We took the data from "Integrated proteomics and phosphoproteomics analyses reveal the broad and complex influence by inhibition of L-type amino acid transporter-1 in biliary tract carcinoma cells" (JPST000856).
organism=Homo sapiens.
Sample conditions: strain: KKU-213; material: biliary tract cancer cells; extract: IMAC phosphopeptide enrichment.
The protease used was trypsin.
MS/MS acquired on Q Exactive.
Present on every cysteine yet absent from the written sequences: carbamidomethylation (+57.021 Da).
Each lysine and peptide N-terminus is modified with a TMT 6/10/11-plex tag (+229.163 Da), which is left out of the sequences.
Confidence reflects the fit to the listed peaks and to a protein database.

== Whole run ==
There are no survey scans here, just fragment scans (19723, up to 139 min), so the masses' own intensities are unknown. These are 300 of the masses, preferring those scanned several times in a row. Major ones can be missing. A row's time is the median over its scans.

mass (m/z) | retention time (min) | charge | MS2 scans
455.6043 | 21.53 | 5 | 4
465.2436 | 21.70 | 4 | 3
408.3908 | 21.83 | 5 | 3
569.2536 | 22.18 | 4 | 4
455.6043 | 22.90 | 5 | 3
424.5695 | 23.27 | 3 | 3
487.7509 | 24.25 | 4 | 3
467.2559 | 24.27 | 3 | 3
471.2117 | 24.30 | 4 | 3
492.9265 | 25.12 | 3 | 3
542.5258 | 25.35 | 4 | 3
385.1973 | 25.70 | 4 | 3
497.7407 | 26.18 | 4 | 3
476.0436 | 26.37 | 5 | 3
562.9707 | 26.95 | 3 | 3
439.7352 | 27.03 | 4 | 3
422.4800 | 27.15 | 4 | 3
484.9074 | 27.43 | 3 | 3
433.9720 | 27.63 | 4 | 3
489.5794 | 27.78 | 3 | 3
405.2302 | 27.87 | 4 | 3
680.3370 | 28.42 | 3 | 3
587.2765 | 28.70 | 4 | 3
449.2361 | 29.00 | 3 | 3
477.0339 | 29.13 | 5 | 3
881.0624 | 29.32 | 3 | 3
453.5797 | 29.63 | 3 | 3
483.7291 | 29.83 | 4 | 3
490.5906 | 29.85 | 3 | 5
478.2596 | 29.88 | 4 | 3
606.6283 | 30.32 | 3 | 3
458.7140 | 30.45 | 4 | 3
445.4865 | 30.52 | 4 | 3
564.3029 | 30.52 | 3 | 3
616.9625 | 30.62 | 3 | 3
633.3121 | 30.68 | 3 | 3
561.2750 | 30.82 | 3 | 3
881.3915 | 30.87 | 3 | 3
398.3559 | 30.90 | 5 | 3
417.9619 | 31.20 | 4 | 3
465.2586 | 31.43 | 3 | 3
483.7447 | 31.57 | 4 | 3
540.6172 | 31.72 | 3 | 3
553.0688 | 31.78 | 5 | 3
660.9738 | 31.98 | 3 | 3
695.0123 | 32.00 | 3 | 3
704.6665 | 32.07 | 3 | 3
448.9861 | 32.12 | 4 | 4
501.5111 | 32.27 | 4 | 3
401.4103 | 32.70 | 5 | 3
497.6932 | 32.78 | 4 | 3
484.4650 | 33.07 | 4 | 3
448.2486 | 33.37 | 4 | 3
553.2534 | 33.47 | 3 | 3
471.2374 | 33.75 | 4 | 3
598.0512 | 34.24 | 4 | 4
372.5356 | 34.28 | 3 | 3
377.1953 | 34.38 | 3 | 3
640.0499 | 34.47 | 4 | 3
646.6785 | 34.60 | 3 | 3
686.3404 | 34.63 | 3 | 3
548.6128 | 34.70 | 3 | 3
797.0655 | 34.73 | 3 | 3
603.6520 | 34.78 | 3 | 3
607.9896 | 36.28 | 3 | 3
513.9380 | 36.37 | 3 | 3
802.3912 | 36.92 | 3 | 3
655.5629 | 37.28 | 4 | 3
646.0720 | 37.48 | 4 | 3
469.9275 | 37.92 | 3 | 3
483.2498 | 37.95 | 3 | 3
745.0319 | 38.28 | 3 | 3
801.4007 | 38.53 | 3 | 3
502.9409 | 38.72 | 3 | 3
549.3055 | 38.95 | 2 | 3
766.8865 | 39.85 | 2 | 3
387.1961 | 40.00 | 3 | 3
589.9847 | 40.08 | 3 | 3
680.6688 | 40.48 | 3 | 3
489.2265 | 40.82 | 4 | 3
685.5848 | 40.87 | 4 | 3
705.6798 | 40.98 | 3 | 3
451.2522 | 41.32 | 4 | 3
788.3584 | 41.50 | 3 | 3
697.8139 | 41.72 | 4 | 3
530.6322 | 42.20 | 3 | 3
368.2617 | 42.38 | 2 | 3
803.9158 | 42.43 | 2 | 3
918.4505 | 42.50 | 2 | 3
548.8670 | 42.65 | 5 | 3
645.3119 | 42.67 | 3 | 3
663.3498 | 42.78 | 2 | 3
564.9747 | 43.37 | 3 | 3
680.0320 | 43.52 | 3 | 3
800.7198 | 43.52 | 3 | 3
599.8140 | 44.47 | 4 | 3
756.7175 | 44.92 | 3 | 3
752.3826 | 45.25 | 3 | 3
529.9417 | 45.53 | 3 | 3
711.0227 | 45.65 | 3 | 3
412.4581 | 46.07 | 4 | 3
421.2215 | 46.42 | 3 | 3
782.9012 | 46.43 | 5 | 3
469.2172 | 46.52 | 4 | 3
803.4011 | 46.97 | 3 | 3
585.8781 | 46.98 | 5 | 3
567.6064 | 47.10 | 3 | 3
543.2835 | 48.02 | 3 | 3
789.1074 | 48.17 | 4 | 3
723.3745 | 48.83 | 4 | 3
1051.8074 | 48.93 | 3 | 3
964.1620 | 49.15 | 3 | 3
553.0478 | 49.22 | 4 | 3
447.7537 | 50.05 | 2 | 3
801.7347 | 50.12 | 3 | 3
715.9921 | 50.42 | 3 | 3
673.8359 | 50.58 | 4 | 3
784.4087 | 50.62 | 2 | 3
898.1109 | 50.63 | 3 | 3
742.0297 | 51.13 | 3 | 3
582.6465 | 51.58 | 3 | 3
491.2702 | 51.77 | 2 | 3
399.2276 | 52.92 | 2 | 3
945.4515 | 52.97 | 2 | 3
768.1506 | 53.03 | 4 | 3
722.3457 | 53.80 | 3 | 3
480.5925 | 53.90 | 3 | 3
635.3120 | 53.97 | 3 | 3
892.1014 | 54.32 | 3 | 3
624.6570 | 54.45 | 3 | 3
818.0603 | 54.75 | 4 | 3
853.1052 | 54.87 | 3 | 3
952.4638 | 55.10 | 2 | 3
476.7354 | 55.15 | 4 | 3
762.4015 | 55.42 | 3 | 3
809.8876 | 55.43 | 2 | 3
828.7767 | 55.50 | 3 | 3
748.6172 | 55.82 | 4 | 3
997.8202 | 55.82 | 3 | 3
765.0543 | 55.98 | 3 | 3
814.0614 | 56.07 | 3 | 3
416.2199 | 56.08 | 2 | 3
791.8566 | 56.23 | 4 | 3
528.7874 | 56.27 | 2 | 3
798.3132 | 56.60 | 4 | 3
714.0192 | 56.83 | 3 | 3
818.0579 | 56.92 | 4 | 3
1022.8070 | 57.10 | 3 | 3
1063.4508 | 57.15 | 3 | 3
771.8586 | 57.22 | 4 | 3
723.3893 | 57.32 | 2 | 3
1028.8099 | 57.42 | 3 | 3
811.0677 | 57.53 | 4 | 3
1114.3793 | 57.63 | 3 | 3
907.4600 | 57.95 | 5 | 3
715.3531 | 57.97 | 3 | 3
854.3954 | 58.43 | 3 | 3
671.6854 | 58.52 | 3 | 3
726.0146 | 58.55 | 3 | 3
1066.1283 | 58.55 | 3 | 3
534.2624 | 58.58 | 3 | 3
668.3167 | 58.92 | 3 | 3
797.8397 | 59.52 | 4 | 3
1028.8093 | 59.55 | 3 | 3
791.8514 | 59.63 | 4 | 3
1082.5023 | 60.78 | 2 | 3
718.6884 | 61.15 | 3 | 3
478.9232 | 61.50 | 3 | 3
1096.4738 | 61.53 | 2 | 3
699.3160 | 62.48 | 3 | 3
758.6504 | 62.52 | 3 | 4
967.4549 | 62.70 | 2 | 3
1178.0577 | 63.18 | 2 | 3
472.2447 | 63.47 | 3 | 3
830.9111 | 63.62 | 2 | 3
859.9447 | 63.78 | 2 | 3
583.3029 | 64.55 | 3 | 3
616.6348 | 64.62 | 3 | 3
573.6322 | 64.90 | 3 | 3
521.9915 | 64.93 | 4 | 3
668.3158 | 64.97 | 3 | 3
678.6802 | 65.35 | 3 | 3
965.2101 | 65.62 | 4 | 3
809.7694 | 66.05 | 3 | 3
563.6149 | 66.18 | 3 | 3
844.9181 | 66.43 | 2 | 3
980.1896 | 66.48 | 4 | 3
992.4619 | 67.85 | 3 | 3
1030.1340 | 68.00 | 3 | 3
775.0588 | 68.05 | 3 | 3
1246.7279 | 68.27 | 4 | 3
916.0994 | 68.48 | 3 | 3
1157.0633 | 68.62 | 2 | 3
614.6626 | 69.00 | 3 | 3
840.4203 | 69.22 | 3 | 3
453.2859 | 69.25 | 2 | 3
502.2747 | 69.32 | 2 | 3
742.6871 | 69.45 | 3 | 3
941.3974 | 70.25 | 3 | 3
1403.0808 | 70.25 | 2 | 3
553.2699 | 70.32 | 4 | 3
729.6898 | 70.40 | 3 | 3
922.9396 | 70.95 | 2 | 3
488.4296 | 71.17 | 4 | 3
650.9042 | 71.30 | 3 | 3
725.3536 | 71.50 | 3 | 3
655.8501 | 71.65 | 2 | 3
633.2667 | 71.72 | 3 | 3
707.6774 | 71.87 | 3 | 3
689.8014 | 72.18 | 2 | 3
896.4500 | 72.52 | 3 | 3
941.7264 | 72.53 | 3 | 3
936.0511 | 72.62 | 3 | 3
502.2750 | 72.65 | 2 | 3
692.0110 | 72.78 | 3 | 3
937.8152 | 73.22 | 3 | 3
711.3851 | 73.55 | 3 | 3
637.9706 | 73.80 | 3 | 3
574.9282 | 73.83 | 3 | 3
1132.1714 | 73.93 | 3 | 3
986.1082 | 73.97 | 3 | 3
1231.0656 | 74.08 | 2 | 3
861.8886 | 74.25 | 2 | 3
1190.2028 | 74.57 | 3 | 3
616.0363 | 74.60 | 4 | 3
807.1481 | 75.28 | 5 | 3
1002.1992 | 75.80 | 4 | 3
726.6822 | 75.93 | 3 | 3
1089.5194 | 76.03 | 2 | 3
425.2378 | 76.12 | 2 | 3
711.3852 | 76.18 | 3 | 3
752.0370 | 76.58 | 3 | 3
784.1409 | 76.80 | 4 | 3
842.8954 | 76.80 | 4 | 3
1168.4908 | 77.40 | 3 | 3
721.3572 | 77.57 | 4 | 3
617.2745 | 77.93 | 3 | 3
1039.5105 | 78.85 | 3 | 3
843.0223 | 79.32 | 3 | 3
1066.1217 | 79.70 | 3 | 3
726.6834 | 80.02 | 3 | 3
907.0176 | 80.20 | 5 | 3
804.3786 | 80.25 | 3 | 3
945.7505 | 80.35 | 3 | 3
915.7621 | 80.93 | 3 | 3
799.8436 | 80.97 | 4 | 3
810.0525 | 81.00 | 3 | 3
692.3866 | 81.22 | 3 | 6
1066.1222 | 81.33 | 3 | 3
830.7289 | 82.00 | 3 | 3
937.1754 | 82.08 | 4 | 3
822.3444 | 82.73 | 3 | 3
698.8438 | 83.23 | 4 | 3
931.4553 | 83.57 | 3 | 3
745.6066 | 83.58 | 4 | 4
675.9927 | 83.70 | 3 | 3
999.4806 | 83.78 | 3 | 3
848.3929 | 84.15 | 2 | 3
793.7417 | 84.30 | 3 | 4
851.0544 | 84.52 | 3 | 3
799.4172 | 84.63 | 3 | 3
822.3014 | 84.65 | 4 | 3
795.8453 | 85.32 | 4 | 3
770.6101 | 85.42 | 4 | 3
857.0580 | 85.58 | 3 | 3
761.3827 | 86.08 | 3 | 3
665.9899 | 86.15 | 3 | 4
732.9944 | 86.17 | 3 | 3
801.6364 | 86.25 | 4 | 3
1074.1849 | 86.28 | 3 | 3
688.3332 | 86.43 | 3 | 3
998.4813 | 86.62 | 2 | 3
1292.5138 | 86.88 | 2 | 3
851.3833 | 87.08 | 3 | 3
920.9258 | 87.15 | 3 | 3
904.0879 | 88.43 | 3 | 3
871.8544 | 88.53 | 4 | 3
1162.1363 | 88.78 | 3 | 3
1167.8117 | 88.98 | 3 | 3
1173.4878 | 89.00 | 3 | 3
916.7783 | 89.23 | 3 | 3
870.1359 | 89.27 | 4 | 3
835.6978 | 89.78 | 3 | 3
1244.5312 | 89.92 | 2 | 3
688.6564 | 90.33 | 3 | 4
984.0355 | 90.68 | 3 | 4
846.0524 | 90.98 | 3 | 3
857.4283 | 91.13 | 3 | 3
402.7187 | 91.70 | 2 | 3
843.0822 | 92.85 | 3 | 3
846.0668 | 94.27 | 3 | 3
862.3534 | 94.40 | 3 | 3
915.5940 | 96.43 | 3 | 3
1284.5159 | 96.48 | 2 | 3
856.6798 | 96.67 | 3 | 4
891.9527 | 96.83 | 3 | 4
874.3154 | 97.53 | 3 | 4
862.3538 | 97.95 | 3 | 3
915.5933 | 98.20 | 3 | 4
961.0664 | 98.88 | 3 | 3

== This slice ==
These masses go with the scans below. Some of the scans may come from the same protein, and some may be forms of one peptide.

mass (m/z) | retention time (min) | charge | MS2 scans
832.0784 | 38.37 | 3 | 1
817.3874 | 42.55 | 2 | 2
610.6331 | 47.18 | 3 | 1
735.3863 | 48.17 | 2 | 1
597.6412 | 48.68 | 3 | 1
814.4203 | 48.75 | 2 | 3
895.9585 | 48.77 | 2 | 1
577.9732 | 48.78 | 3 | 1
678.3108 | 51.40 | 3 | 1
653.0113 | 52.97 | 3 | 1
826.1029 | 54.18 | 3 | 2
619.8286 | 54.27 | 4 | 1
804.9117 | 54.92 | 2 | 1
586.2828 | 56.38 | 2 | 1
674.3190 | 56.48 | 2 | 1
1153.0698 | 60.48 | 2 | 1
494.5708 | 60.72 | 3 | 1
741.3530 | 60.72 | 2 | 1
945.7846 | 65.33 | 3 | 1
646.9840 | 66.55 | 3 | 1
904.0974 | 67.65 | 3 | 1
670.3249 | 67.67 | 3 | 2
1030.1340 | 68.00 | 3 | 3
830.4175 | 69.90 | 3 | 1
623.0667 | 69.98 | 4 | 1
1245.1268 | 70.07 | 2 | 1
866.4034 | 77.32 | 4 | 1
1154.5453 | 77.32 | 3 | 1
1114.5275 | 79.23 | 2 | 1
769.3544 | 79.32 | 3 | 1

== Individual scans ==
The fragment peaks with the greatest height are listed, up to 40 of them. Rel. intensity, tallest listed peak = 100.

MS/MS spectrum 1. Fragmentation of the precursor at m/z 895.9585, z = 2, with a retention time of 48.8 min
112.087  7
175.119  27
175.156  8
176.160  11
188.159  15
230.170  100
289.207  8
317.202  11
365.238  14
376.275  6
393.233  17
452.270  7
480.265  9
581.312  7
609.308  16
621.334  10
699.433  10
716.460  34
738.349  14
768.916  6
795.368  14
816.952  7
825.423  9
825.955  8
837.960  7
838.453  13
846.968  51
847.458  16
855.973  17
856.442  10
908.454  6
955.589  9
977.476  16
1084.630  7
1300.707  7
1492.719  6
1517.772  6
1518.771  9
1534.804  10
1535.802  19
Best candidate: YSEEGLS[Phospho]PSKR
Assignment confidence: 99%
Fragment matches:
- 175.119: y(1)
- 716.460: y(4)
- 393.233: b(1)
- 480.265: b(2)
- 609.308: b(3)
- 738.349: b(4)
- 795.368: b(5)
- 908.454: b(6)
- 699.433: y(4)-NH3
- 955.589: y(7)-H3PO4
- 1084.630: y(8)-H3PO4
- 1300.707: y(10)-H3PO4
- 977.476: b(7)-H3PO4
- 365.238: a(1)
- 452.270: a(2)
- 581.312: a(3)
- 846.968: precursor-H3PO4(2+)
- 112.087: imm R-NH3
- 230.170: intact tag

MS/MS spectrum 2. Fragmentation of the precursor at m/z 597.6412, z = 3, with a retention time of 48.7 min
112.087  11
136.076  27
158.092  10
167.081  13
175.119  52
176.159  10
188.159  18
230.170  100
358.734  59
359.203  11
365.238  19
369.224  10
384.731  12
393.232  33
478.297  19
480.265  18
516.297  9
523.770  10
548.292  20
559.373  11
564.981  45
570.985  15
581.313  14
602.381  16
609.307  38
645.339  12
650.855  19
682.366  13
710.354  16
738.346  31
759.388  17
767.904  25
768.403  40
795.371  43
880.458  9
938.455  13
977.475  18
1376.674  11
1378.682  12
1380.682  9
The same neutral mass as scan 1, at another charge and at about the same time. The peaks in common include scan 1's b(1), b(2), b(3), b(4), b(5) and y(1).
Best candidate: YSEEGLS[Phospho]PSKR
Assignment confidence: 98%
Fragment matches:
- 175.119: y(1)
- 358.734: y(4)(2+)
- 393.232: b(1)
- 480.265: b(2)
- 609.307: b(3)
- 738.346: b(4)
- 795.371: b(5)
- 158.092: y(1)-NH3
- 602.381: y(3)-NH3
- 478.297: y(7)-H3PO4(2+)
- 1380.682: y(10)-H2O
- 650.855: y(10)-H3PO4(2+)
- 977.475: b(7)-H3PO4
- 365.238: a(1)
- 581.313: a(3)
- 710.354: a(4)
- 564.981: precursor-H3PO4(3+)
- 112.087: imm R-NH3
- 136.076: imm Y
- 230.170: intact tag

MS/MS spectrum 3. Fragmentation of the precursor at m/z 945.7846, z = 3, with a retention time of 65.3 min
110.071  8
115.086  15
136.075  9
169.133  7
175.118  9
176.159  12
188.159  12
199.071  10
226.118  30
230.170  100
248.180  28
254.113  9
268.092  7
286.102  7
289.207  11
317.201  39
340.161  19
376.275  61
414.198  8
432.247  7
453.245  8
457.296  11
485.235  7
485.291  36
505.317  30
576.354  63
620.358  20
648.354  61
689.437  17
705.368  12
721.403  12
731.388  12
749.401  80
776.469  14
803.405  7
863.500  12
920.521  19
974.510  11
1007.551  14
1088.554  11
Best candidate: SPAYTPQNLDS[Phospho]ESESGSSIAEK
Assignment confidence: 60%
Other candidates: SPAYTPQNLDSES[Phospho]ESGSSIAEK [40%]
Fragment matches (top candidate):
- 376.275: y(1)
- 505.317: y(2)
- 576.354: y(3)
- 689.437: y(4)
- 776.469: y(5)
- 863.500: y(6)
- 920.521: y(7)
- 1007.551: y(8)
- 317.201: b(1)
- 485.291: b(3)
- 648.354: b(4)
- 749.401: b(5)
- 974.510: b(7)
- 1088.554: b(8)
- 731.388: b(5)-H2O
- 289.207: a(1)
- 457.296: a(3)
- 620.358: a(4)
- 721.403: a(5)
- 226.118: internal-PQ
- 340.161: internal-PQN
- 453.245: internal-PQNL
- 136.075: imm Y
- 230.170: intact tag

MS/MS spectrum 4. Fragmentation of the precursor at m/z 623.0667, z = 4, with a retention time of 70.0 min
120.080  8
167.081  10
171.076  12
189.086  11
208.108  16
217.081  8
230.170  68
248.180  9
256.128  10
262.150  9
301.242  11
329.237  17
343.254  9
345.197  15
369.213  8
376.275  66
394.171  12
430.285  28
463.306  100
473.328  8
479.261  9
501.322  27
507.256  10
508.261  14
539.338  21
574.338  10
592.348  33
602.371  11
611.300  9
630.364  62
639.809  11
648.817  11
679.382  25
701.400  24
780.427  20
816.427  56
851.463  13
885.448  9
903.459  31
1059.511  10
Best candidate: VTAEADSSS[Phospho]PTGILATSESK
Assignment confidence: 80%
Other candidates: VTAEADSS[Phospho]SPTGILATSESK [10%]; VTAEADSSSPT[Phospho]GILATSESK [10%]
Fragment matches (top candidate):
- 376.275: y(1)
- 463.306: y(2)
- 592.348: y(3)
- 679.382: y(4)
- 780.427: y(5)
- 851.463: y(6)
- 329.237: b(1)
- 430.285: b(2)
- 501.322: b(3)
- 630.364: b(4)
- 701.400: b(5)
- 816.427: b(6)
- 903.459: b(7)
- 574.338: y(3)-H2O
- 885.448: b(7)-H2O
- 1059.511: b(9)-H3PO4
- 301.242: a(1)
- 473.328: a(3)
- 602.371: a(4)
- 171.076: internal-TS-H2O
- 189.086: internal-TS
- 217.081: internal-SE
- 256.128: internal-PTG
- 369.213: internal-PTGI
- 230.170: intact tag

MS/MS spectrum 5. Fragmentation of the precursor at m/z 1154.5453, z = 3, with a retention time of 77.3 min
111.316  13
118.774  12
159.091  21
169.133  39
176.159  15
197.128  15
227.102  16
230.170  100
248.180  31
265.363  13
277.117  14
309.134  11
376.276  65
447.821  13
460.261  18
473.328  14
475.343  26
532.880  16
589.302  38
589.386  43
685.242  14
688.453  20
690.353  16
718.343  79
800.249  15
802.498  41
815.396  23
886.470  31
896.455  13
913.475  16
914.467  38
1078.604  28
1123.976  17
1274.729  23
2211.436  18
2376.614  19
Best candidate: TEEEPVS[Phospho]GSSGSWDQSSQPVFENVNVK
Assignment confidence: 20%
Other candidates: TEEEPVSGS[Phospho]SGSWDQSSQPVFENVNVK [20%]; TEEEPVSGSS[Phospho]GSWDQSSQPVFENVNVK [15%]; TEEEPVSGSSGS[Phospho]WDQSSQPVFENVNVK [10%]; anything else [35%]
Fragment matches (top candidate):
- 376.276: y(1)
- 475.343: y(2)
- 589.386: y(3)
- 688.453: y(4)
- 802.498: y(5)
- 1078.604: y(7)
- 1274.729: y(9)
- 460.261: b(2)
- 589.302: b(3)
- 718.343: b(4)
- 815.396: b(5)
- 914.467: b(6)
- 896.455: b(6)-H2O
- 690.353: a(4)
- 886.470: a(6)
- 169.133: internal-PV-CO
- 197.128: internal-PV
- 227.102: internal-EP
- 277.117: internal-FE
- 159.091: imm W
- 230.170: intact tag

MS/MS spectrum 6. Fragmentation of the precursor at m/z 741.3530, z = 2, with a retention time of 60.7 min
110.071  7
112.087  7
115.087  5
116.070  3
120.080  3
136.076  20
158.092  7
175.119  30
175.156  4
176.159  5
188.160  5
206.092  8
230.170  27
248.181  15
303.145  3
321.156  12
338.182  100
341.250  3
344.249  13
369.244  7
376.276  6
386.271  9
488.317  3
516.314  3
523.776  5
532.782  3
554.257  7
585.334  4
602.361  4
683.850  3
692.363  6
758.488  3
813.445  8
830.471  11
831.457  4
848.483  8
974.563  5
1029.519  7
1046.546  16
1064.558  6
Best candidate: RFS[Phospho]LDTDYR
Assignment confidence: 55%
Other candidates: RFSLDT[Phospho]DYR [45%]
Fragment matches (top candidate):
- 175.119: y(1)
- 338.182: y(2)
- 554.257: y(4)
- 386.271: b(1)
- 158.092: y(1)-NH3
- 321.156: y(2)-NH3
- 516.314: b(2)-NH3
- 602.361: b(3)-H3PO4
- 830.471: b(5)-H3PO4
- 1046.546: b(7)-H3PO4
- 523.776: b(7)-H3PO4(2+)
- 692.363: precursor-H3PO4(2+)
- 112.087: imm R-NH3
- 120.080: imm F
- 136.076: imm Y
- 230.170: intact tag

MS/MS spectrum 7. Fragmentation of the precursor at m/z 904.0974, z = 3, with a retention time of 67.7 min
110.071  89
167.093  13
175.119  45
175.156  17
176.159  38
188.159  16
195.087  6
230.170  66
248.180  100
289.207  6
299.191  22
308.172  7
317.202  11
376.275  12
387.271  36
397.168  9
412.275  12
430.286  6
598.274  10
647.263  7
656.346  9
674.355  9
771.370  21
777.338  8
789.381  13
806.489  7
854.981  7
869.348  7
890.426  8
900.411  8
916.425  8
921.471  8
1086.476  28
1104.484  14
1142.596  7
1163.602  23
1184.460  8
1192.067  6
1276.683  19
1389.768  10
Best candidate: S[Phospho]IEDDEEGHLICQSGDVLRAR picked at isotope +2
Assignment confidence: 80%
Other candidates: SIEDDEEGHLICQS[Phospho]GDVLRAR picked at isotope +2 [10%]
Fragment matches (top candidate):
- 175.119: y(1)
- 397.168: b(1)
- 869.348: b(5)
- 1184.460: b(8)
- 299.191: y(5)-NH3(2+)
- 412.275: b(2)-H3PO4
- 656.346: b(4)-H3PO4
- 771.370: b(5)-H3PO4
- 900.411: b(6)-H3PO4
- 1086.476: b(8)-H3PO4
- 308.172: internal-GHL
- 110.071: imm H
- 230.170: intact tag

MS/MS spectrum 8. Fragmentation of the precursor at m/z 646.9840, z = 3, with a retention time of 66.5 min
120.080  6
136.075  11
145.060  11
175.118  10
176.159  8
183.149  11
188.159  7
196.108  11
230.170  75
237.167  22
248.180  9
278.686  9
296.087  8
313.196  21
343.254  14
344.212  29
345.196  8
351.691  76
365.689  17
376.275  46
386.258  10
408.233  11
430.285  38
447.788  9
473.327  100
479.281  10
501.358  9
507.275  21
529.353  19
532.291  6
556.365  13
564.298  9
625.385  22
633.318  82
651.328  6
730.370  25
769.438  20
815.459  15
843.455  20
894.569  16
Best candidate: NYGS[Phospho]PLISGST[Phospho]PK
Assignment confidence: 90%
Fragment matches:
- 376.275: y(1)
- 473.327: y(2)
- 237.167: y(2)(2+)
- 344.212: b(1)
- 507.275: b(2)
- 564.298: b(3)
- 556.365: y(3)-H3PO4
- 278.686: y(3)-H3PO4(2+)
- 633.318: b(4)-H3PO4
- 730.370: b(5)-H3PO4
- 843.455: b(6)-H3PO4
- 479.281: a(2)
- 145.060: internal-SG
- 136.075: imm Y
- 230.170: intact tag

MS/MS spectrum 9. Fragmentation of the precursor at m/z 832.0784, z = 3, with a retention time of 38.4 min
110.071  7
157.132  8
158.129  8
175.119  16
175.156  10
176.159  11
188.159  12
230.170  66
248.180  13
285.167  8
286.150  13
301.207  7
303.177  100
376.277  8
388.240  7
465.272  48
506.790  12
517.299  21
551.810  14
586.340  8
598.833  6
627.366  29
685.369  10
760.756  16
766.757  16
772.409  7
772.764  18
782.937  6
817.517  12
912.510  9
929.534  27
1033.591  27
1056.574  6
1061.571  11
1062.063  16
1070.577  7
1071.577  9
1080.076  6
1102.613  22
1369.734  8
Best candidate: TKETDS[Phospho]PST[Phospho]PGKDQR
Assignment confidence: 98%
Fragment matches:
- 175.119: y(1)
- 303.177: y(2)
- 929.534: y(6)
- 465.272: y(6)(2+)
- 817.517: b(3)
- 1033.591: b(5)
- 517.299: b(5)(2+)
- 285.167: y(2)-H2O
- 286.150: y(2)-NH3
- 912.510: y(6)-NH3
- 506.790: y(7)-H3PO4(2+)
- 598.833: y(9)-H3PO4(2+)
- 1102.613: b(6)-H3PO4
- 551.810: b(6)-H3PO4(2+)
- 627.366: internal-PGKD
- 230.170: intact tag

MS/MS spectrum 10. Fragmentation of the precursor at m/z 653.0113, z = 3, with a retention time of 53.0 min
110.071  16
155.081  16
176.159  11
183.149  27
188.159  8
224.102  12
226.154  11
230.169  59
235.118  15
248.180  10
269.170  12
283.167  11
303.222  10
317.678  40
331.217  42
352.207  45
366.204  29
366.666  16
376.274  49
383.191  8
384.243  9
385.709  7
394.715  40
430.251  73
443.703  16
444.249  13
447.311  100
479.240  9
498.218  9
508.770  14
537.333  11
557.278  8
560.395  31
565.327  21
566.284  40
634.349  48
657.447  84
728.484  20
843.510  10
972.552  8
Best candidate: TPHS[Phospho]PGVEDAPIAK
Assignment confidence: 99%
Fragment matches:
- 376.274: y(1)
- 447.311: y(2)
- 560.395: y(3)
- 657.447: y(4)
- 728.484: y(5)
- 843.510: y(6)
- 972.552: y(7)
- 331.217: b(1)
- 565.327: b(3)
- 283.167: b(3)(2+)
- 366.666: b(4)(2+)
- 443.703: b(6)(2+)
- 634.349: b(4)-H3PO4
- 317.678: b(4)-H3PO4(2+)
- 366.204: b(5)-H3PO4(2+)
- 394.715: b(6)-H3PO4(2+)
- 444.249: b(7)-H3PO4(2+)
- 508.770: b(8)-H3PO4(2+)
- 566.284: b(9)-H3PO4(2+)
- 303.222: a(1)
- 537.333: a(3)
- 155.081: internal-PG
- 235.118: internal-PH
- 383.191: internal-PGVE
- 498.218: internal-PGVED
- 110.071: imm H
- 230.169: intact tag

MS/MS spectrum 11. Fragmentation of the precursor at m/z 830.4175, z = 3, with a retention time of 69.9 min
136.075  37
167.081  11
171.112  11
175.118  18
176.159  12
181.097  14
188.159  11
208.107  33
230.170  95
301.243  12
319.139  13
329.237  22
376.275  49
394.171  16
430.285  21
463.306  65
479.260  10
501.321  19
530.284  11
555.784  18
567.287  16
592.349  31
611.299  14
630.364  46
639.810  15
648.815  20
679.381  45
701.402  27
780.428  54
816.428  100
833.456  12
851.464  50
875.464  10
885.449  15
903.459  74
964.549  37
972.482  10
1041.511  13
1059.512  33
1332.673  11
Best candidate: VTAEADSSS[Phospho]PTGILATSESK
Assignment confidence: 85%
Other candidates: VTAEADSSSPT[Phospho]GILATSESK [5%]; VTAEADSS[Phospho]SPTGILATSESK [5%]
Fragment matches (top candidate):
- 376.275: y(1)
- 463.306: y(2)
- 592.349: y(3)
- 679.381: y(4)
- 780.428: y(5)
- 851.464: y(6)
- 964.549: y(7)
- 329.237: b(1)
- 430.285: b(2)
- 501.321: b(3)
- 630.364: b(4)
- 701.402: b(5)
- 816.428: b(6)
- 903.459: b(7)
- 833.456: y(6)-H2O
- 885.449: b(7)-H2O
- 972.482: b(8)-H2O
- 1059.512: b(9)-H3PO4
- 301.243: a(1)
- 875.464: a(7)
- 171.112: internal-GI
- 230.170: intact tag

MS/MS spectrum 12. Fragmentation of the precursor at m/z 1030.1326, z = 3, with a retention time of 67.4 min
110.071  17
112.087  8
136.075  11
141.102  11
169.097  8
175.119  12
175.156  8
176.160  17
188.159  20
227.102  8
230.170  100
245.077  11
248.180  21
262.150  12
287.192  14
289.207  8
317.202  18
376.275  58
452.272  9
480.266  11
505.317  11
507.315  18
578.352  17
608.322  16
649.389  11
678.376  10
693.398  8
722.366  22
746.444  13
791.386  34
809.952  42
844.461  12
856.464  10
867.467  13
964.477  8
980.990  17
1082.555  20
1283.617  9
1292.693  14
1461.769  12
Best candidate: SYQNS[Phospho]PS[Phospho]SDDGIRPLPEYSTEK
Assignment confidence: 50%
Other candidates: SYQNS[Phospho]PSS[Phospho]DDGIRPLPEYSTEK [45%]
Fragment matches (top candidate):
- 376.275: y(1)
- 505.317: y(2)
- 693.398: y(4)
- 856.464: y(5)
- 1082.555: y(7)
- 1292.693: y(9)
- 809.952: y(12)(2+)
- 867.467: y(13)(2+)
- 317.202: b(1)
- 480.266: b(2)
- 608.322: b(3)
- 722.366: b(4)
- 791.386: b(5)-H3PO4
- 289.207: a(1)
- 452.272: a(2)
- 227.102: internal-PE
- 112.087: imm R-NH3
- 136.075: imm Y
- 230.170: intact tag

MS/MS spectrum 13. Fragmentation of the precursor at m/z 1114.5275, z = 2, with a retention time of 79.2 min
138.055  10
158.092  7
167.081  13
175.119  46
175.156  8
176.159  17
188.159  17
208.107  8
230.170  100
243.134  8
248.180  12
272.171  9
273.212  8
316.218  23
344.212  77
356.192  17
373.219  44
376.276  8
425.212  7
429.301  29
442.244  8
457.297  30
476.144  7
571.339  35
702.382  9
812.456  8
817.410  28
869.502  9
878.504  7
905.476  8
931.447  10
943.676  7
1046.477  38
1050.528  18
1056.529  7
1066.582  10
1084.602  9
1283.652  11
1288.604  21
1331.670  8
Best candidate: NINMDNDLEVLTSS[Phospho]PTR
Assignment confidence: 95%
Fragment matches:
- 175.119: y(1)
- 373.219: y(3)
- 344.212: b(1)
- 457.297: b(2)
- 571.339: b(3)
- 702.382: b(4)
- 817.410: b(5)
- 931.447: b(6)
- 1046.477: b(7)
- 1288.604: b(9)
- 158.092: y(1)-NH3
- 356.192: y(3)-NH3
- 442.244: y(4)-H3PO4
- 1084.602: y(10)-H3PO4
- 316.218: a(1)
- 429.301: a(2)
- 243.134: internal-LE
- 476.144: internal-MDND
- 230.170: intact tag

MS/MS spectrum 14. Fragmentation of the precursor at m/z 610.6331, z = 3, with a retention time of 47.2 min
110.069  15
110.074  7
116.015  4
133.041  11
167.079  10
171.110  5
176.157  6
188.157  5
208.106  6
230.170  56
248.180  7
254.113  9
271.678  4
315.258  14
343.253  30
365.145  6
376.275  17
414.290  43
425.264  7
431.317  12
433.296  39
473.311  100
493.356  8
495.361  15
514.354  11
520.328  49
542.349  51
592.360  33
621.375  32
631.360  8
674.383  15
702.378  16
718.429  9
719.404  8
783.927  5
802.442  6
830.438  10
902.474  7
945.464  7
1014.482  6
Best candidate: IAQCQDS[Phospho]PTSGK
Assignment confidence: 99%
Fragment matches:
- 376.275: y(1)
- 433.296: y(2)
- 520.328: y(3)
- 621.375: y(4)
- 718.429: y(5)
- 343.253: b(1)
- 414.290: b(2)
- 542.349: b(3)
- 702.378: b(4)
- 830.438: b(5)
- 945.464: b(6)
- 902.474: y(7)-H3PO4
- 1014.482: b(7)-H3PO4
- 315.258: a(1)
- 514.354: a(3)
- 674.383: a(4)
- 802.442: a(5)
- 133.041: imm C(cam)
- 230.170: intact tag

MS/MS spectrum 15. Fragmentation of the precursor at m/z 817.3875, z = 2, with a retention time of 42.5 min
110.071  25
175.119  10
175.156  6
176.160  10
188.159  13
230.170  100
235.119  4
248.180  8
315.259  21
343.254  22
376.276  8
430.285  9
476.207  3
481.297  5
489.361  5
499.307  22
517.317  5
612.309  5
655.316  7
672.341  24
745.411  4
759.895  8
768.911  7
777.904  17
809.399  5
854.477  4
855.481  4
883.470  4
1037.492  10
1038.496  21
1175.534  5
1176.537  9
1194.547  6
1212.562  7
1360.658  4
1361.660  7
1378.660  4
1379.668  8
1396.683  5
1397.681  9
Best candidate: ISS[Phospho]PMHPSAGGQR
Assignment confidence: 99%
Fragment matches:
- 175.119: y(1)
- 672.341: y(7)
- 809.399: y(8)
- 1037.492: y(10)
- 343.254: b(1)
- 430.285: b(2)
- 655.316: y(7)-NH3
- 499.307: b(3)-H3PO4
- 315.259: a(1)
- 110.071: imm H
- 230.170: intact tag

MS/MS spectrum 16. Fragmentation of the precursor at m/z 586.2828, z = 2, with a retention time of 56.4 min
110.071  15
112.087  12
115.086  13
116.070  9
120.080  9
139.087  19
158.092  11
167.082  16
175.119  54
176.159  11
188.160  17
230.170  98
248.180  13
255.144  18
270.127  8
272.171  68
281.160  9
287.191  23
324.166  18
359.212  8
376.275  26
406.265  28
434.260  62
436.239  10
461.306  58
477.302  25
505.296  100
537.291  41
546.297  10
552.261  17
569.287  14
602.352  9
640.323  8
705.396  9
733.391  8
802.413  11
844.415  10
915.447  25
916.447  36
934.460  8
Best candidate: GFAPMS[Phospho]PR
Assignment confidence: 99%
Fragment matches:
- 175.119: y(1)
- 272.171: y(2)
- 287.191: b(1)
- 434.260: b(2)
- 505.296: b(3)
- 602.352: b(4)
- 733.391: b(5)
- 158.092: y(1)-NH3
- 255.144: y(2)-NH3
- 569.287: y(5)-H3PO4
- 640.323: y(6)-H3PO4
- 802.413: b(6)-H3PO4
- 406.265: a(2)
- 477.302: a(3)
- 705.396: a(5)
- 537.291: precursor-H3PO4(2+)
- 112.087: imm R-NH3
- 120.080: imm F
- 230.170: intact tag

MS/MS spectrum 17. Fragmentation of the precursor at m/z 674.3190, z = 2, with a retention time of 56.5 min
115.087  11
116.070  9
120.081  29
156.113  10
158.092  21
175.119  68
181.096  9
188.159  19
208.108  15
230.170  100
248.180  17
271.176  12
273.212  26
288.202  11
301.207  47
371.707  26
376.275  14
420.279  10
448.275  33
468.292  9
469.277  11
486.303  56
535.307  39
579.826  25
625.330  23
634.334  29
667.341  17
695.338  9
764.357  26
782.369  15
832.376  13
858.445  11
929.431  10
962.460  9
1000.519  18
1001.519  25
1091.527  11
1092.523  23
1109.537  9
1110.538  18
Best candidate: AFSCS[Phospho]PTLR
Assignment confidence: 98%
Fragment matches:
- 175.119: y(1)
- 288.202: y(2)
- 486.303: y(4)
- 301.207: b(1)
- 448.275: b(2)
- 535.307: b(3)
- 695.338: b(4)
- 158.092: y(1)-NH3
- 271.176: y(2)-NH3
- 468.292: y(4)-H2O
- 469.277: y(4)-NH3
- 764.357: b(5)-H3PO4
- 962.460: b(7)-H3PO4
- 273.212: a(1)
- 420.279: a(2)
- 667.341: a(4)
- 625.330: precursor-H3PO4(2+)
- 120.081: imm F
- 230.170: intact tag

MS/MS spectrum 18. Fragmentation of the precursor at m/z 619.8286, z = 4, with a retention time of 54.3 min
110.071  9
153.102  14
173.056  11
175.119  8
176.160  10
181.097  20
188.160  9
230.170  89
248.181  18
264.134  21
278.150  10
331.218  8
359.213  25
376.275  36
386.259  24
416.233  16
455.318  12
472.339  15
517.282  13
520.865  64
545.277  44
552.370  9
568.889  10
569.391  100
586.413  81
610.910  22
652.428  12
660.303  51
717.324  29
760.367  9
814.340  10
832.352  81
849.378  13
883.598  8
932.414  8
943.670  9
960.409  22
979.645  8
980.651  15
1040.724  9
Best candidate: EGEDGDQPTT[Phospho]PPKPLK
Assignment confidence: 95%
Fragment matches:
- 376.275: y(1)
- 586.413: y(3)
- 943.670: y(4)
- 472.339: y(4)(2+)
- 1040.724: y(5)
- 520.865: y(5)(2+)
- 569.391: y(6)(2+)
- 359.213: b(1)
- 416.233: b(2)
- 545.277: b(3)
- 660.303: b(4)
- 717.324: b(5)
- 832.352: b(6)
- 960.409: b(7)
- 610.910: y(7)-H3PO4(2+)
- 814.340: b(6)-H2O
- 331.218: a(1)
- 517.282: a(3)
- 932.414: a(7)
- 173.056: internal-DG
- 455.318: internal-PK
- 552.370: internal-PPK
- 230.170: intact tag

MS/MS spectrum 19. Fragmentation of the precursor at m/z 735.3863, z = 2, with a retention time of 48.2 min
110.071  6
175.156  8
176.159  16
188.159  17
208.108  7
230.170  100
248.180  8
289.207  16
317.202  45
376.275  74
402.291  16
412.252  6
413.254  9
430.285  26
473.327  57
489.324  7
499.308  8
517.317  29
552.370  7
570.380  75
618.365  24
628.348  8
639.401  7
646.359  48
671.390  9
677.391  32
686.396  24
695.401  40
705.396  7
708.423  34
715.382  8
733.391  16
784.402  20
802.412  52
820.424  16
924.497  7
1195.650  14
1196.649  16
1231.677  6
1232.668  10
Best candidate: SLSESS[Phospho]PPK
Assignment confidence: 99%
Fragment matches:
- 376.275: y(1)
- 473.327: y(2)
- 570.380: y(3)
- 317.202: b(1)
- 430.285: b(2)
- 517.317: b(3)
- 646.359: b(4)
- 733.391: b(5)
- 552.370: y(3)-H2O
- 639.401: y(4)-H3PO4
- 499.308: b(3)-H2O
- 628.348: b(4)-H2O
- 715.382: b(5)-H2O
- 802.412: b(6)-H3PO4
- 289.207: a(1)
- 402.291: a(2)
- 489.324: a(3)
- 618.365: a(4)
- 705.396: a(5)
- 686.396: precursor-H3PO4(2+)
- 230.170: intact tag

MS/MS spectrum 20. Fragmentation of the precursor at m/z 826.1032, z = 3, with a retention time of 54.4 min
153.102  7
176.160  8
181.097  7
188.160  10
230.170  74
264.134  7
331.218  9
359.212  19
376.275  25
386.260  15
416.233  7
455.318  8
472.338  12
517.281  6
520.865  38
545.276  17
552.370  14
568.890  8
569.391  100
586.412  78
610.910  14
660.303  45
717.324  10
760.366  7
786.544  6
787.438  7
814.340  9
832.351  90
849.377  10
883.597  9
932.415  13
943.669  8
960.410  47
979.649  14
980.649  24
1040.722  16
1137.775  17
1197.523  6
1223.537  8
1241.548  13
The same neutral mass as scan 18, at another charge and at about the same time. The peaks in common include that scan's b(7), y(1), y(3), y(4), y(4)(2+), y(5), y(5)(2+) and y(6)(2+).
Best candidate: EGEDGDQPTT[Phospho]PPKPLK
Assignment confidence: 98%
Fragment matches:
- 376.275: y(1)
- 586.412: y(3)
- 943.669: y(4)
- 472.338: y(4)(2+)
- 1040.722: y(5)
- 520.865: y(5)(2+)
- 1137.775: y(6)
- 569.391: y(6)(2+)
- 359.212: b(1)
- 416.233: b(2)
- 545.276: b(3)
- 660.303: b(4)
- 717.324: b(5)
- 832.351: b(6)
- 960.410: b(7)
- 610.910: y(7)-H3PO4(2+)
- 814.340: b(6)-H2O
- 1241.548: b(10)-H3PO4
- 331.218: a(1)
- 517.281: a(3)
- 932.415: a(7)
- 455.318: internal-PK
- 552.370: internal-PPK
- 230.170: intact tag

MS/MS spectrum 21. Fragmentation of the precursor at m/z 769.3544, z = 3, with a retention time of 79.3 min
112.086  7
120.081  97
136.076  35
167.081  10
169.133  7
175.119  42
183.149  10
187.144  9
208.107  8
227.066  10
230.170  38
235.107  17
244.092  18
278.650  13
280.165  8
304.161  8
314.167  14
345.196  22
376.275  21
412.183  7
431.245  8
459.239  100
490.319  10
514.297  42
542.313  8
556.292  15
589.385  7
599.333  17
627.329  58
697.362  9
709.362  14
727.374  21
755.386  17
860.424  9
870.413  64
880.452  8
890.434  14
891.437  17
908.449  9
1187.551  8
Best candidate: DNPAQDFSTLYGSS[Phospho]PLER
Assignment confidence: 80%
Other candidates: DNPAQDFSTLYGS[Phospho]SPLER [15%]
Fragment matches (top candidate):
- 175.119: y(1)
- 304.161: y(2)
- 514.297: y(4)
- 345.196: b(1)
- 459.239: b(2)
- 556.292: b(3)
- 627.329: b(4)
- 755.386: b(5)
- 870.413: b(6)
- 727.374: y(7)-H3PO4
- 890.434: y(8)-H3PO4
- 1187.551: b(9)-H2O
- 431.245: a(2)
- 599.333: a(4)
- 235.107: internal-FS
- 244.092: internal-QD
- 412.183: internal-PAQD
- 112.086: imm R-NH3
- 120.081: imm F
- 136.076: imm Y
- 230.170: intact tag

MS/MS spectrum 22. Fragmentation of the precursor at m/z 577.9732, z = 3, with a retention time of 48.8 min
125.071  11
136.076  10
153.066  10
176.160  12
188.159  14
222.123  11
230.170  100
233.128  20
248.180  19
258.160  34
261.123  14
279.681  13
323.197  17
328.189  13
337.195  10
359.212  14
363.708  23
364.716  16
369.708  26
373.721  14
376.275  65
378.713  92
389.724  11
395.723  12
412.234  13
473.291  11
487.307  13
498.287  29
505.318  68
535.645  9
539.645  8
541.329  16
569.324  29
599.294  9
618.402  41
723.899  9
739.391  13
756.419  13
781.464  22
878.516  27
Best candidate: ERAST[Phospho]PYIEK
Assignment confidence: 55%
Other candidates: ERAS[Phospho]TPYIEK [40%]
Fragment matches (top candidate):
- 376.275: y(1)
- 505.318: y(2)
- 618.402: y(3)
- 781.464: y(4)
- 878.516: y(5)
- 359.212: b(1)
- 258.160: b(2)(2+)
- 337.195: b(4)(2+)
- 487.307: y(2)-H2O
- 498.287: b(2)-NH3
- 569.324: b(3)-NH3
- 328.189: b(4)-H2O(2+)
- 756.419: b(5)-H3PO4
- 378.713: b(5)-H3PO4(2+)
- 233.128: internal-PY-CO
- 261.123: internal-PY
- 136.076: imm Y
- 230.170: intact tag

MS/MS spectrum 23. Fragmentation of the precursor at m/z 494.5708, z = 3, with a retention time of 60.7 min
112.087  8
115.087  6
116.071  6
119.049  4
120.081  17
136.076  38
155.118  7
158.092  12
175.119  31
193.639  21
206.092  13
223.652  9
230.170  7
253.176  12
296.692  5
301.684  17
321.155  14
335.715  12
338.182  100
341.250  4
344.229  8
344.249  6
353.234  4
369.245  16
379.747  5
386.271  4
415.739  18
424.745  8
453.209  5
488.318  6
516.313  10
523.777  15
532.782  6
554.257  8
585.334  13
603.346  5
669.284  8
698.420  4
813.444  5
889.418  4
Best candidate: RFS[Phospho]LDTDYR
Assignment confidence: 98%
Fragment matches:
- 175.119: y(1)
- 338.182: y(2)
- 453.209: y(3)
- 554.257: y(4)
- 669.284: y(5)
- 386.271: b(1)
- 193.639: b(1)(2+)
- 158.092: y(1)-NH3
- 321.155: y(2)-NH3
- 516.313: b(2)-NH3
- 301.684: b(3)-H3PO4(2+)
- 415.739: b(5)-H3PO4(2+)
- 523.777: b(7)-H3PO4(2+)
- 112.087: imm R-NH3
- 120.081: imm F
- 136.076: imm Y
- 230.170: intact tag

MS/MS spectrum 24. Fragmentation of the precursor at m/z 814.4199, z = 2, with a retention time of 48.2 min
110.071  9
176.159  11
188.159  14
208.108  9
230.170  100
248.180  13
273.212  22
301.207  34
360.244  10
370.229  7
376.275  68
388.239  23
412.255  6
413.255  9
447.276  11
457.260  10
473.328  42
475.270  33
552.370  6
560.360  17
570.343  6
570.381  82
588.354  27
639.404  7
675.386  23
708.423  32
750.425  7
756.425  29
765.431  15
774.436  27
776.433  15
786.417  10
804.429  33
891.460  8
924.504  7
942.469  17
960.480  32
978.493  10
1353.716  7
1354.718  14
Against scan 19, this peptide measures about 158.07 Da heavier. The peaks in common include scan 19's y(1), y(2) and y(3). Moved by the same mass: scan 19's b(1) to 475.270 (b(3) here), b(2) to 588.354 (b(4) here), b(3) to 675.386 (b(5) here), b(4) to 804.429 (b(6) here), b(5) to 891.460 (b(7) here).
Best candidate: ASSLSESS[Phospho]PPK
Assignment confidence: 99%
Fragment matches:
- 376.275: y(1)
- 473.328: y(2)
- 570.381: y(3)
- 301.207: b(1)
- 388.239: b(2)
- 475.270: b(3)
- 588.354: b(4)
- 675.386: b(5)
- 804.429: b(6)
- 891.460: b(7)
- 552.370: y(3)-H2O
- 639.404: y(4)-H3PO4
- 370.229: b(2)-H2O
- 457.260: b(3)-H2O
- 570.343: b(4)-H2O
- 786.417: b(6)-H2O
- 960.480: b(8)-H3PO4
- 273.212: a(1)
- 360.244: a(2)
- 447.276: a(3)
- 560.360: a(4)
- 776.433: a(6)
- 765.431: precursor-H3PO4(2+)
- 230.170: intact tag

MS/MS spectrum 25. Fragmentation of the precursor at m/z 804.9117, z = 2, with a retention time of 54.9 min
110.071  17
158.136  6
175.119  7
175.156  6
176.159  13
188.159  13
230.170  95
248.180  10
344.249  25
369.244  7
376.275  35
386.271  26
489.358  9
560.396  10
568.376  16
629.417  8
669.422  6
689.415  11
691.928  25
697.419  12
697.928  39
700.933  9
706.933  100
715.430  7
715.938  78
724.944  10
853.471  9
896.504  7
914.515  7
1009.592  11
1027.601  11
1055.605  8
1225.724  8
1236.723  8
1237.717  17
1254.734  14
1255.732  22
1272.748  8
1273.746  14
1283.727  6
Best candidate: RLSES[Phospho]S[Phospho]ALK
Assignment confidence: 85%
Other candidates: RLS[Phospho]ESS[Phospho]ALK [10%]
Fragment matches (top candidate):
- 376.275: y(1)
- 489.358: y(2)
- 560.396: y(3)
- 386.271: b(1)
- 715.430: b(4)
- 629.417: y(4)-H3PO4
- 568.376: b(3)-H2O
- 697.419: b(4)-H2O
- 230.170: intact tag

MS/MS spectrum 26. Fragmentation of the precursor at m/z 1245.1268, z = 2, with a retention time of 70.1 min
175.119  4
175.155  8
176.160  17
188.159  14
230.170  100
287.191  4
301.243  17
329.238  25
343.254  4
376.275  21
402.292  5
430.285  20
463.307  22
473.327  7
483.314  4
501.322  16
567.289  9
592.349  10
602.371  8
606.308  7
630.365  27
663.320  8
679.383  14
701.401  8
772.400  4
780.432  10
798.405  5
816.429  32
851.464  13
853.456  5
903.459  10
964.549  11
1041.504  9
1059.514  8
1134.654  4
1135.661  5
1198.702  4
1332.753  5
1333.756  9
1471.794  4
Same neutral mass as scan 11, at another charge and at about the same time. Recurring here: that scan's b(7), y(1), y(2), y(3), y(4), y(5), y(6) and y(7).
Best candidate: VTAEADSSS[Phospho]PTGILATSESK
Assignment confidence: 75%
Other candidates: VTAEADSS[Phospho]SPTGILATSESK [20%]
Fragment matches (top candidate):
- 376.275: y(1)
- 463.307: y(2)
- 592.349: y(3)
- 679.383: y(4)
- 780.432: y(5)
- 851.464: y(6)
- 964.549: y(7)
- 1134.654: y(9)
- 1332.753: y(11)
- 329.238: b(1)
- 430.285: b(2)
- 501.322: b(3)
- 630.365: b(4)
- 701.401: b(5)
- 816.429: b(6)
- 903.459: b(7)
- 483.314: b(3)-H2O
- 1059.514: b(9)-H3PO4
- 301.243: a(1)
- 402.292: a(2)
- 473.327: a(3)
- 602.371: a(4)
- 230.170: intact tag
- 1135.661: y(9) M+1

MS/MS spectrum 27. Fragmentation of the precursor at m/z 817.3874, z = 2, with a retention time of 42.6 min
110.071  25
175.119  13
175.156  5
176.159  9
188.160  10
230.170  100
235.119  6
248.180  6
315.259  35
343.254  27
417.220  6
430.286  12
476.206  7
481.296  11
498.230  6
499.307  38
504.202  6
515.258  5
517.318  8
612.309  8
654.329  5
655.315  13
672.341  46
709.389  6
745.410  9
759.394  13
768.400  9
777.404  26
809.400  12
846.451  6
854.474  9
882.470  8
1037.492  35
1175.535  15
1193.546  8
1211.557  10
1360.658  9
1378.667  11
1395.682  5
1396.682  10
The same precursor as scan 15 and at about the same time. Recurring here: that scan's b(1), b(2), y(1), y(7), y(8) and y(10).
Best candidate: ISS[Phospho]PMHPSAGGQR
Assignment confidence: 98%
Fragment matches:
- 175.119: y(1)
- 417.220: y(4)
- 672.341: y(7)
- 809.400: y(8)
- 1037.492: y(10)
- 343.254: b(1)
- 430.286: b(2)
- 654.329: y(7)-H2O
- 655.315: y(7)-NH3
- 1193.546: y(12)-H3PO4
- 499.307: b(3)-H3PO4
- 315.259: a(1)
- 768.400: precursor-H3PO4(2+)
- 235.119: internal-HP
- 498.230: internal-PSAGGQ
- 110.071: imm H
- 230.170: intact tag

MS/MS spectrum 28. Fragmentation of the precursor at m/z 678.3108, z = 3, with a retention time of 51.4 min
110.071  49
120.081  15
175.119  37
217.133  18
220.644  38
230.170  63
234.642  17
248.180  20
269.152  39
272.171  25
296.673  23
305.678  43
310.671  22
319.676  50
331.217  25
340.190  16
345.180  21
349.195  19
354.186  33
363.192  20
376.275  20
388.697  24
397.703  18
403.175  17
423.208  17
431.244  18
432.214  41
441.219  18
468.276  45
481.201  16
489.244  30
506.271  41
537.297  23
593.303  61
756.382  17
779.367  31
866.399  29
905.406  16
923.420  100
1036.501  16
Best candidate: THS[Phospho]TSSSLGSGESPFSR
Assignment confidence: 90%
Other candidates: THST[Phospho]SSSLGSGESPFSR [5%]
Fragment matches (top candidate):
- 175.119: y(1)
- 506.271: y(4)
- 593.303: y(5)
- 779.367: y(7)
- 866.399: y(8)
- 923.420: y(9)
- 1036.501: y(10)
- 331.217: b(1)
- 468.276: b(2)
- 234.642: b(2)(2+)
- 489.244: y(4)-NH3
- 905.406: y(9)-H2O
- 537.297: b(3)-H3PO4
- 269.152: b(3)-H3PO4(2+)
- 319.676: b(4)-H3PO4(2+)
- 363.192: b(5)-H3PO4(2+)
- 403.175: b(5)-H2O(2+)
- 110.071: imm H
- 120.081: imm F
- 230.170: intact tag

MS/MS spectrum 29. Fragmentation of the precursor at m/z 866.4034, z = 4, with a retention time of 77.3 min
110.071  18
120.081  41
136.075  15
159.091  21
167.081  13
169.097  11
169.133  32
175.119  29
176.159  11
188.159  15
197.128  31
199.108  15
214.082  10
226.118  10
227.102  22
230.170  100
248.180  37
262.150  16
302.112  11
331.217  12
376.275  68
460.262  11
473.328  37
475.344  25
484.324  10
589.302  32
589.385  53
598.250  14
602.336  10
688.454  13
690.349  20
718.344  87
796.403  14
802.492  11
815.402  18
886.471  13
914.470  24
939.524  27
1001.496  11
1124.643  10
Best candidate: TEEEPVSGS[Phospho]SGSWDQSSQPVFENVNVK picked at isotope +1
Assignment confidence: 25%
Other candidates: TEEEPVSGSS[Phospho]GSWDQSSQPVFENVNVK picked at isotope +1 [15%]; TEEEPVSGSSGS[Phospho]WDQSSQPVFENVNVK picked at isotope +1 [10%]; TEEEPVSGSSGSWDQSS[Phospho]QPVFENVNVK picked at isotope +1 [10%]; anything else [40%]
Fragment matches (top candidate):
- 376.275: y(1)
- 475.344: y(2)
- 589.385: y(3)
- 688.454: y(4)
- 802.492: y(5)
- 331.217: b(1)
- 460.262: b(2)
- 589.302: b(3)
- 718.344: b(4)
- 815.402: b(5)
- 914.470: b(6)
- 1001.496: b(7)
- 690.349: a(4)
- 886.471: a(6)
- 169.133: internal-PV-CO
- 197.128: internal-PV
- 199.108: internal-EP-CO
- 226.118: internal-QP
- 227.102: internal-EP
- 302.112: internal-WD
- 120.081: imm F
- 159.091: imm W
- 230.170: intact tag

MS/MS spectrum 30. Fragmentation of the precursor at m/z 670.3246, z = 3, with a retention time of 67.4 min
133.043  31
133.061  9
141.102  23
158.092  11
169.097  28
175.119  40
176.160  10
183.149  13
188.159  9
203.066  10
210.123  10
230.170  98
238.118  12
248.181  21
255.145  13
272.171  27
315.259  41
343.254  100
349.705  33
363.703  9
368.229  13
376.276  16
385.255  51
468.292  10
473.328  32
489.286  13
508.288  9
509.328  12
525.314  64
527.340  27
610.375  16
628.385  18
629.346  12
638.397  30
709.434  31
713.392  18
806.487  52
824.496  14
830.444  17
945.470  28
Best candidate: LPSTSDDCPAIGT[Phospho]PLR
Assignment confidence: 99%
Fragment matches:
- 175.119: y(1)
- 385.255: y(3)
- 343.254: b(1)
- 527.340: b(3)
- 628.385: b(4)
- 830.444: b(6)
- 945.470: b(7)
- 158.092: y(1)-NH3
- 368.229: y(3)-NH3
- 468.292: y(4)-H3PO4
- 525.314: y(5)-H3PO4
- 638.397: y(6)-H3PO4
- 709.434: y(7)-H3PO4
- 806.487: y(8)-H3PO4
- 509.328: b(3)-H2O
- 610.375: b(4)-H2O
- 315.259: a(1)
- 141.102: internal-PA-CO
- 169.097: internal-PA
- 203.066: internal-SD
- 133.043: imm C(cam)
- 230.170: intact tag

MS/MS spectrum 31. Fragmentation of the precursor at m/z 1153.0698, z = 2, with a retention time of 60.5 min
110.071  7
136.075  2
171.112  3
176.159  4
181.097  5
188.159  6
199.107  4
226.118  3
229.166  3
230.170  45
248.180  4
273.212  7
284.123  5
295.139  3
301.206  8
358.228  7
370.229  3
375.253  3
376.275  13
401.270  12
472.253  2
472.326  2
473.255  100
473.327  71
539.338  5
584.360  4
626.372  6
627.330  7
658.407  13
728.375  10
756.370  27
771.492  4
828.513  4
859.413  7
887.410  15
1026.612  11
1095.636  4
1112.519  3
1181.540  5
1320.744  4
Best candidate: AGDPGEMPQS[Phospho]PTGLGQPK
Assignment confidence: 99%
Fragment matches:
- 376.275: y(1)
- 473.327: y(2)
- 658.407: y(4)
- 771.492: y(5)
- 828.513: y(6)
- 1026.612: y(8)
- 301.206: b(1)
- 358.228: b(2)
- 473.255: b(3)
- 627.330: b(5)
- 756.370: b(6)
- 887.410: b(7)
- 1112.519: b(9)
- 584.360: y(3)-NH3
- 1095.636: y(9)-H3PO4
- 1320.744: y(11)-H3PO4
- 859.413: y(14)-H2O(2+)
- 1181.540: b(10)-H3PO4
- 273.212: a(1)
- 728.375: a(6)
- 171.112: internal-GL
- 181.097: internal-PT-H2O
- 199.107: internal-PT
- 226.118: internal-PQ
- 284.123: internal-PGE
- 230.170: intact tag

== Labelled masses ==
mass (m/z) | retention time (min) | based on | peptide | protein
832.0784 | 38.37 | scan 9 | TKETDS[Phospho]PST[Phospho]PGKDQR | RAI1
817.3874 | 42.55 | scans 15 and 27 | ISS[Phospho]PMHPSAGGQR | SUPT5H
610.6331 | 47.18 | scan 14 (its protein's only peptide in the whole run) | IAQCQDS[Phospho]PTSGK | MCOLN1 (rests on one peptide)
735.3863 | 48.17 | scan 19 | SLSESS[Phospho]PPK | LIMA1
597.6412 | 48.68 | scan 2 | YSEEGLS[Phospho]PSKR | BAZ2A
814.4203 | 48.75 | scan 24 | ASSLSESS[Phospho]PPK | LIMA1
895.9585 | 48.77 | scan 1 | YSEEGLS[Phospho]PSKR | BAZ2A
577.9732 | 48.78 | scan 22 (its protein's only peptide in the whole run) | ERAST[Phospho]PYIEK (site uncertain) | TBRG4 (rests on one peptide)
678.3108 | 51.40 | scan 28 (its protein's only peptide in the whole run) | THS[Phospho]TSSSLGSGESPFSR (site uncertain) | NDRG3 (rests on one peptide)
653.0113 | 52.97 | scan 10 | TPHS[Phospho]PGVEDAPIAK | LIMA1
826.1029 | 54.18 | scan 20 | EGEDGDQPTT[Phospho]PPKPLK | LIG1
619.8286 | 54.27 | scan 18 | EGEDGDQPTT[Phospho]PPKPLK | LIG1
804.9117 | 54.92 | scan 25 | RLSES[Phospho]S[Phospho]ALK (site uncertain) | WRNIP1
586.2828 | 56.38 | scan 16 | GFAPMS[Phospho]PR | SUPT5H
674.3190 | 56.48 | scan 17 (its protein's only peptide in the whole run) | AFSCS[Phospho]PTLR | ZNF136 (rests on one peptide)
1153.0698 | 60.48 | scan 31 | AGDPGEMPQS[Phospho]PTGLGQPK | BAZ2A
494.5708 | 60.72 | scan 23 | RFS[Phospho]LDTDYR | ZC3H12C
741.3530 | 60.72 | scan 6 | RFS[Phospho]LDTDYR (site uncertain) | ZC3H12C
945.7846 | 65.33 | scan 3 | SPAYTPQNLDS[Phospho]ESESGSSIAEK (site uncertain) | MED1
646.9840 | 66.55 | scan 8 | NYGS[Phospho]PLISGST[Phospho]PK | MED1
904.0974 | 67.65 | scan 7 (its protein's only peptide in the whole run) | S[Phospho]IEDDEEGHLICQSGDVLRAR picked at isotope +2 (site uncertain) | CLK4 (rests on one peptide)
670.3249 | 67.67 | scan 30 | LPSTSDDCPAIGT[Phospho]PLR | MED1
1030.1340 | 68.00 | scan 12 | SYQNS[Phospho]PS[Phospho]SDDGIRPLPEYSTEK (site uncertain) | MED1
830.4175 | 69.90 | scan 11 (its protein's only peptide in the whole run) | VTAEADSSS[Phospho]PTGILATSESK (site uncertain) | SHTN1 (rests on one peptide)
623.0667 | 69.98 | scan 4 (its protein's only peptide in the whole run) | VTAEADSSS[Phospho]PTGILATSESK (site uncertain) | SHTN1 (rests on one peptide)
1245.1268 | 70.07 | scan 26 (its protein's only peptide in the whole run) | VTAEADSSS[Phospho]PTGILATSESK (site uncertain) | SHTN1 (rests on one peptide)
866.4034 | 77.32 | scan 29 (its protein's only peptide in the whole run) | TEEEPVSGS[Phospho]SGSWDQSSQPVFENVNVK picked at isotope +1 (only a guess) | UIMC1, if the peptide is right (rests on one peptide)
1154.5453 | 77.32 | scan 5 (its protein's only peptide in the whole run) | TEEEPVS[Phospho]GSSGSWDQSSQPVFENVNVK (only a guess) | UIMC1, if the peptide is right (rests on one peptide)
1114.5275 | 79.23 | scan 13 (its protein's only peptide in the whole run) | NINMDNDLEVLTSS[Phospho]PTR | USP16 (rests on one peptide)
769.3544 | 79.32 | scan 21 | DNPAQDFSTLYGSS[Phospho]PLER (site uncertain) | MED1

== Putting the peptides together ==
- Scans 1, 2 and 31: 2 peptides of Bromodomain adjacent to zinc finger domain protein 2A (BAZ2A, Q9UIF9). These scans cover residues 1388-1405 and 1777-1787 of its 1905 residues.
- Scans 3, 8, 12, 21 and 30: 5 peptides of Mediator of RNA polymerase II transcription subunit 1 (MED1, Q15648). These scans cover residues 651-668, 793-808, 1430-1442 and 1453-1496 of its 1581 residues.
- Scans 10, 19 and 24: 3 peptides of LIM domain and actin-binding protein 1 (LIMA1, Q9UHB6). These scans cover residues 367-377 and 487-500 of its 759 residues.
- Scans 15, 16 and 27: 2 peptides of Transcription elongation factor SPT5 (SUPT5H, O00267). These scans cover residues 661-681 of its 1087 residues.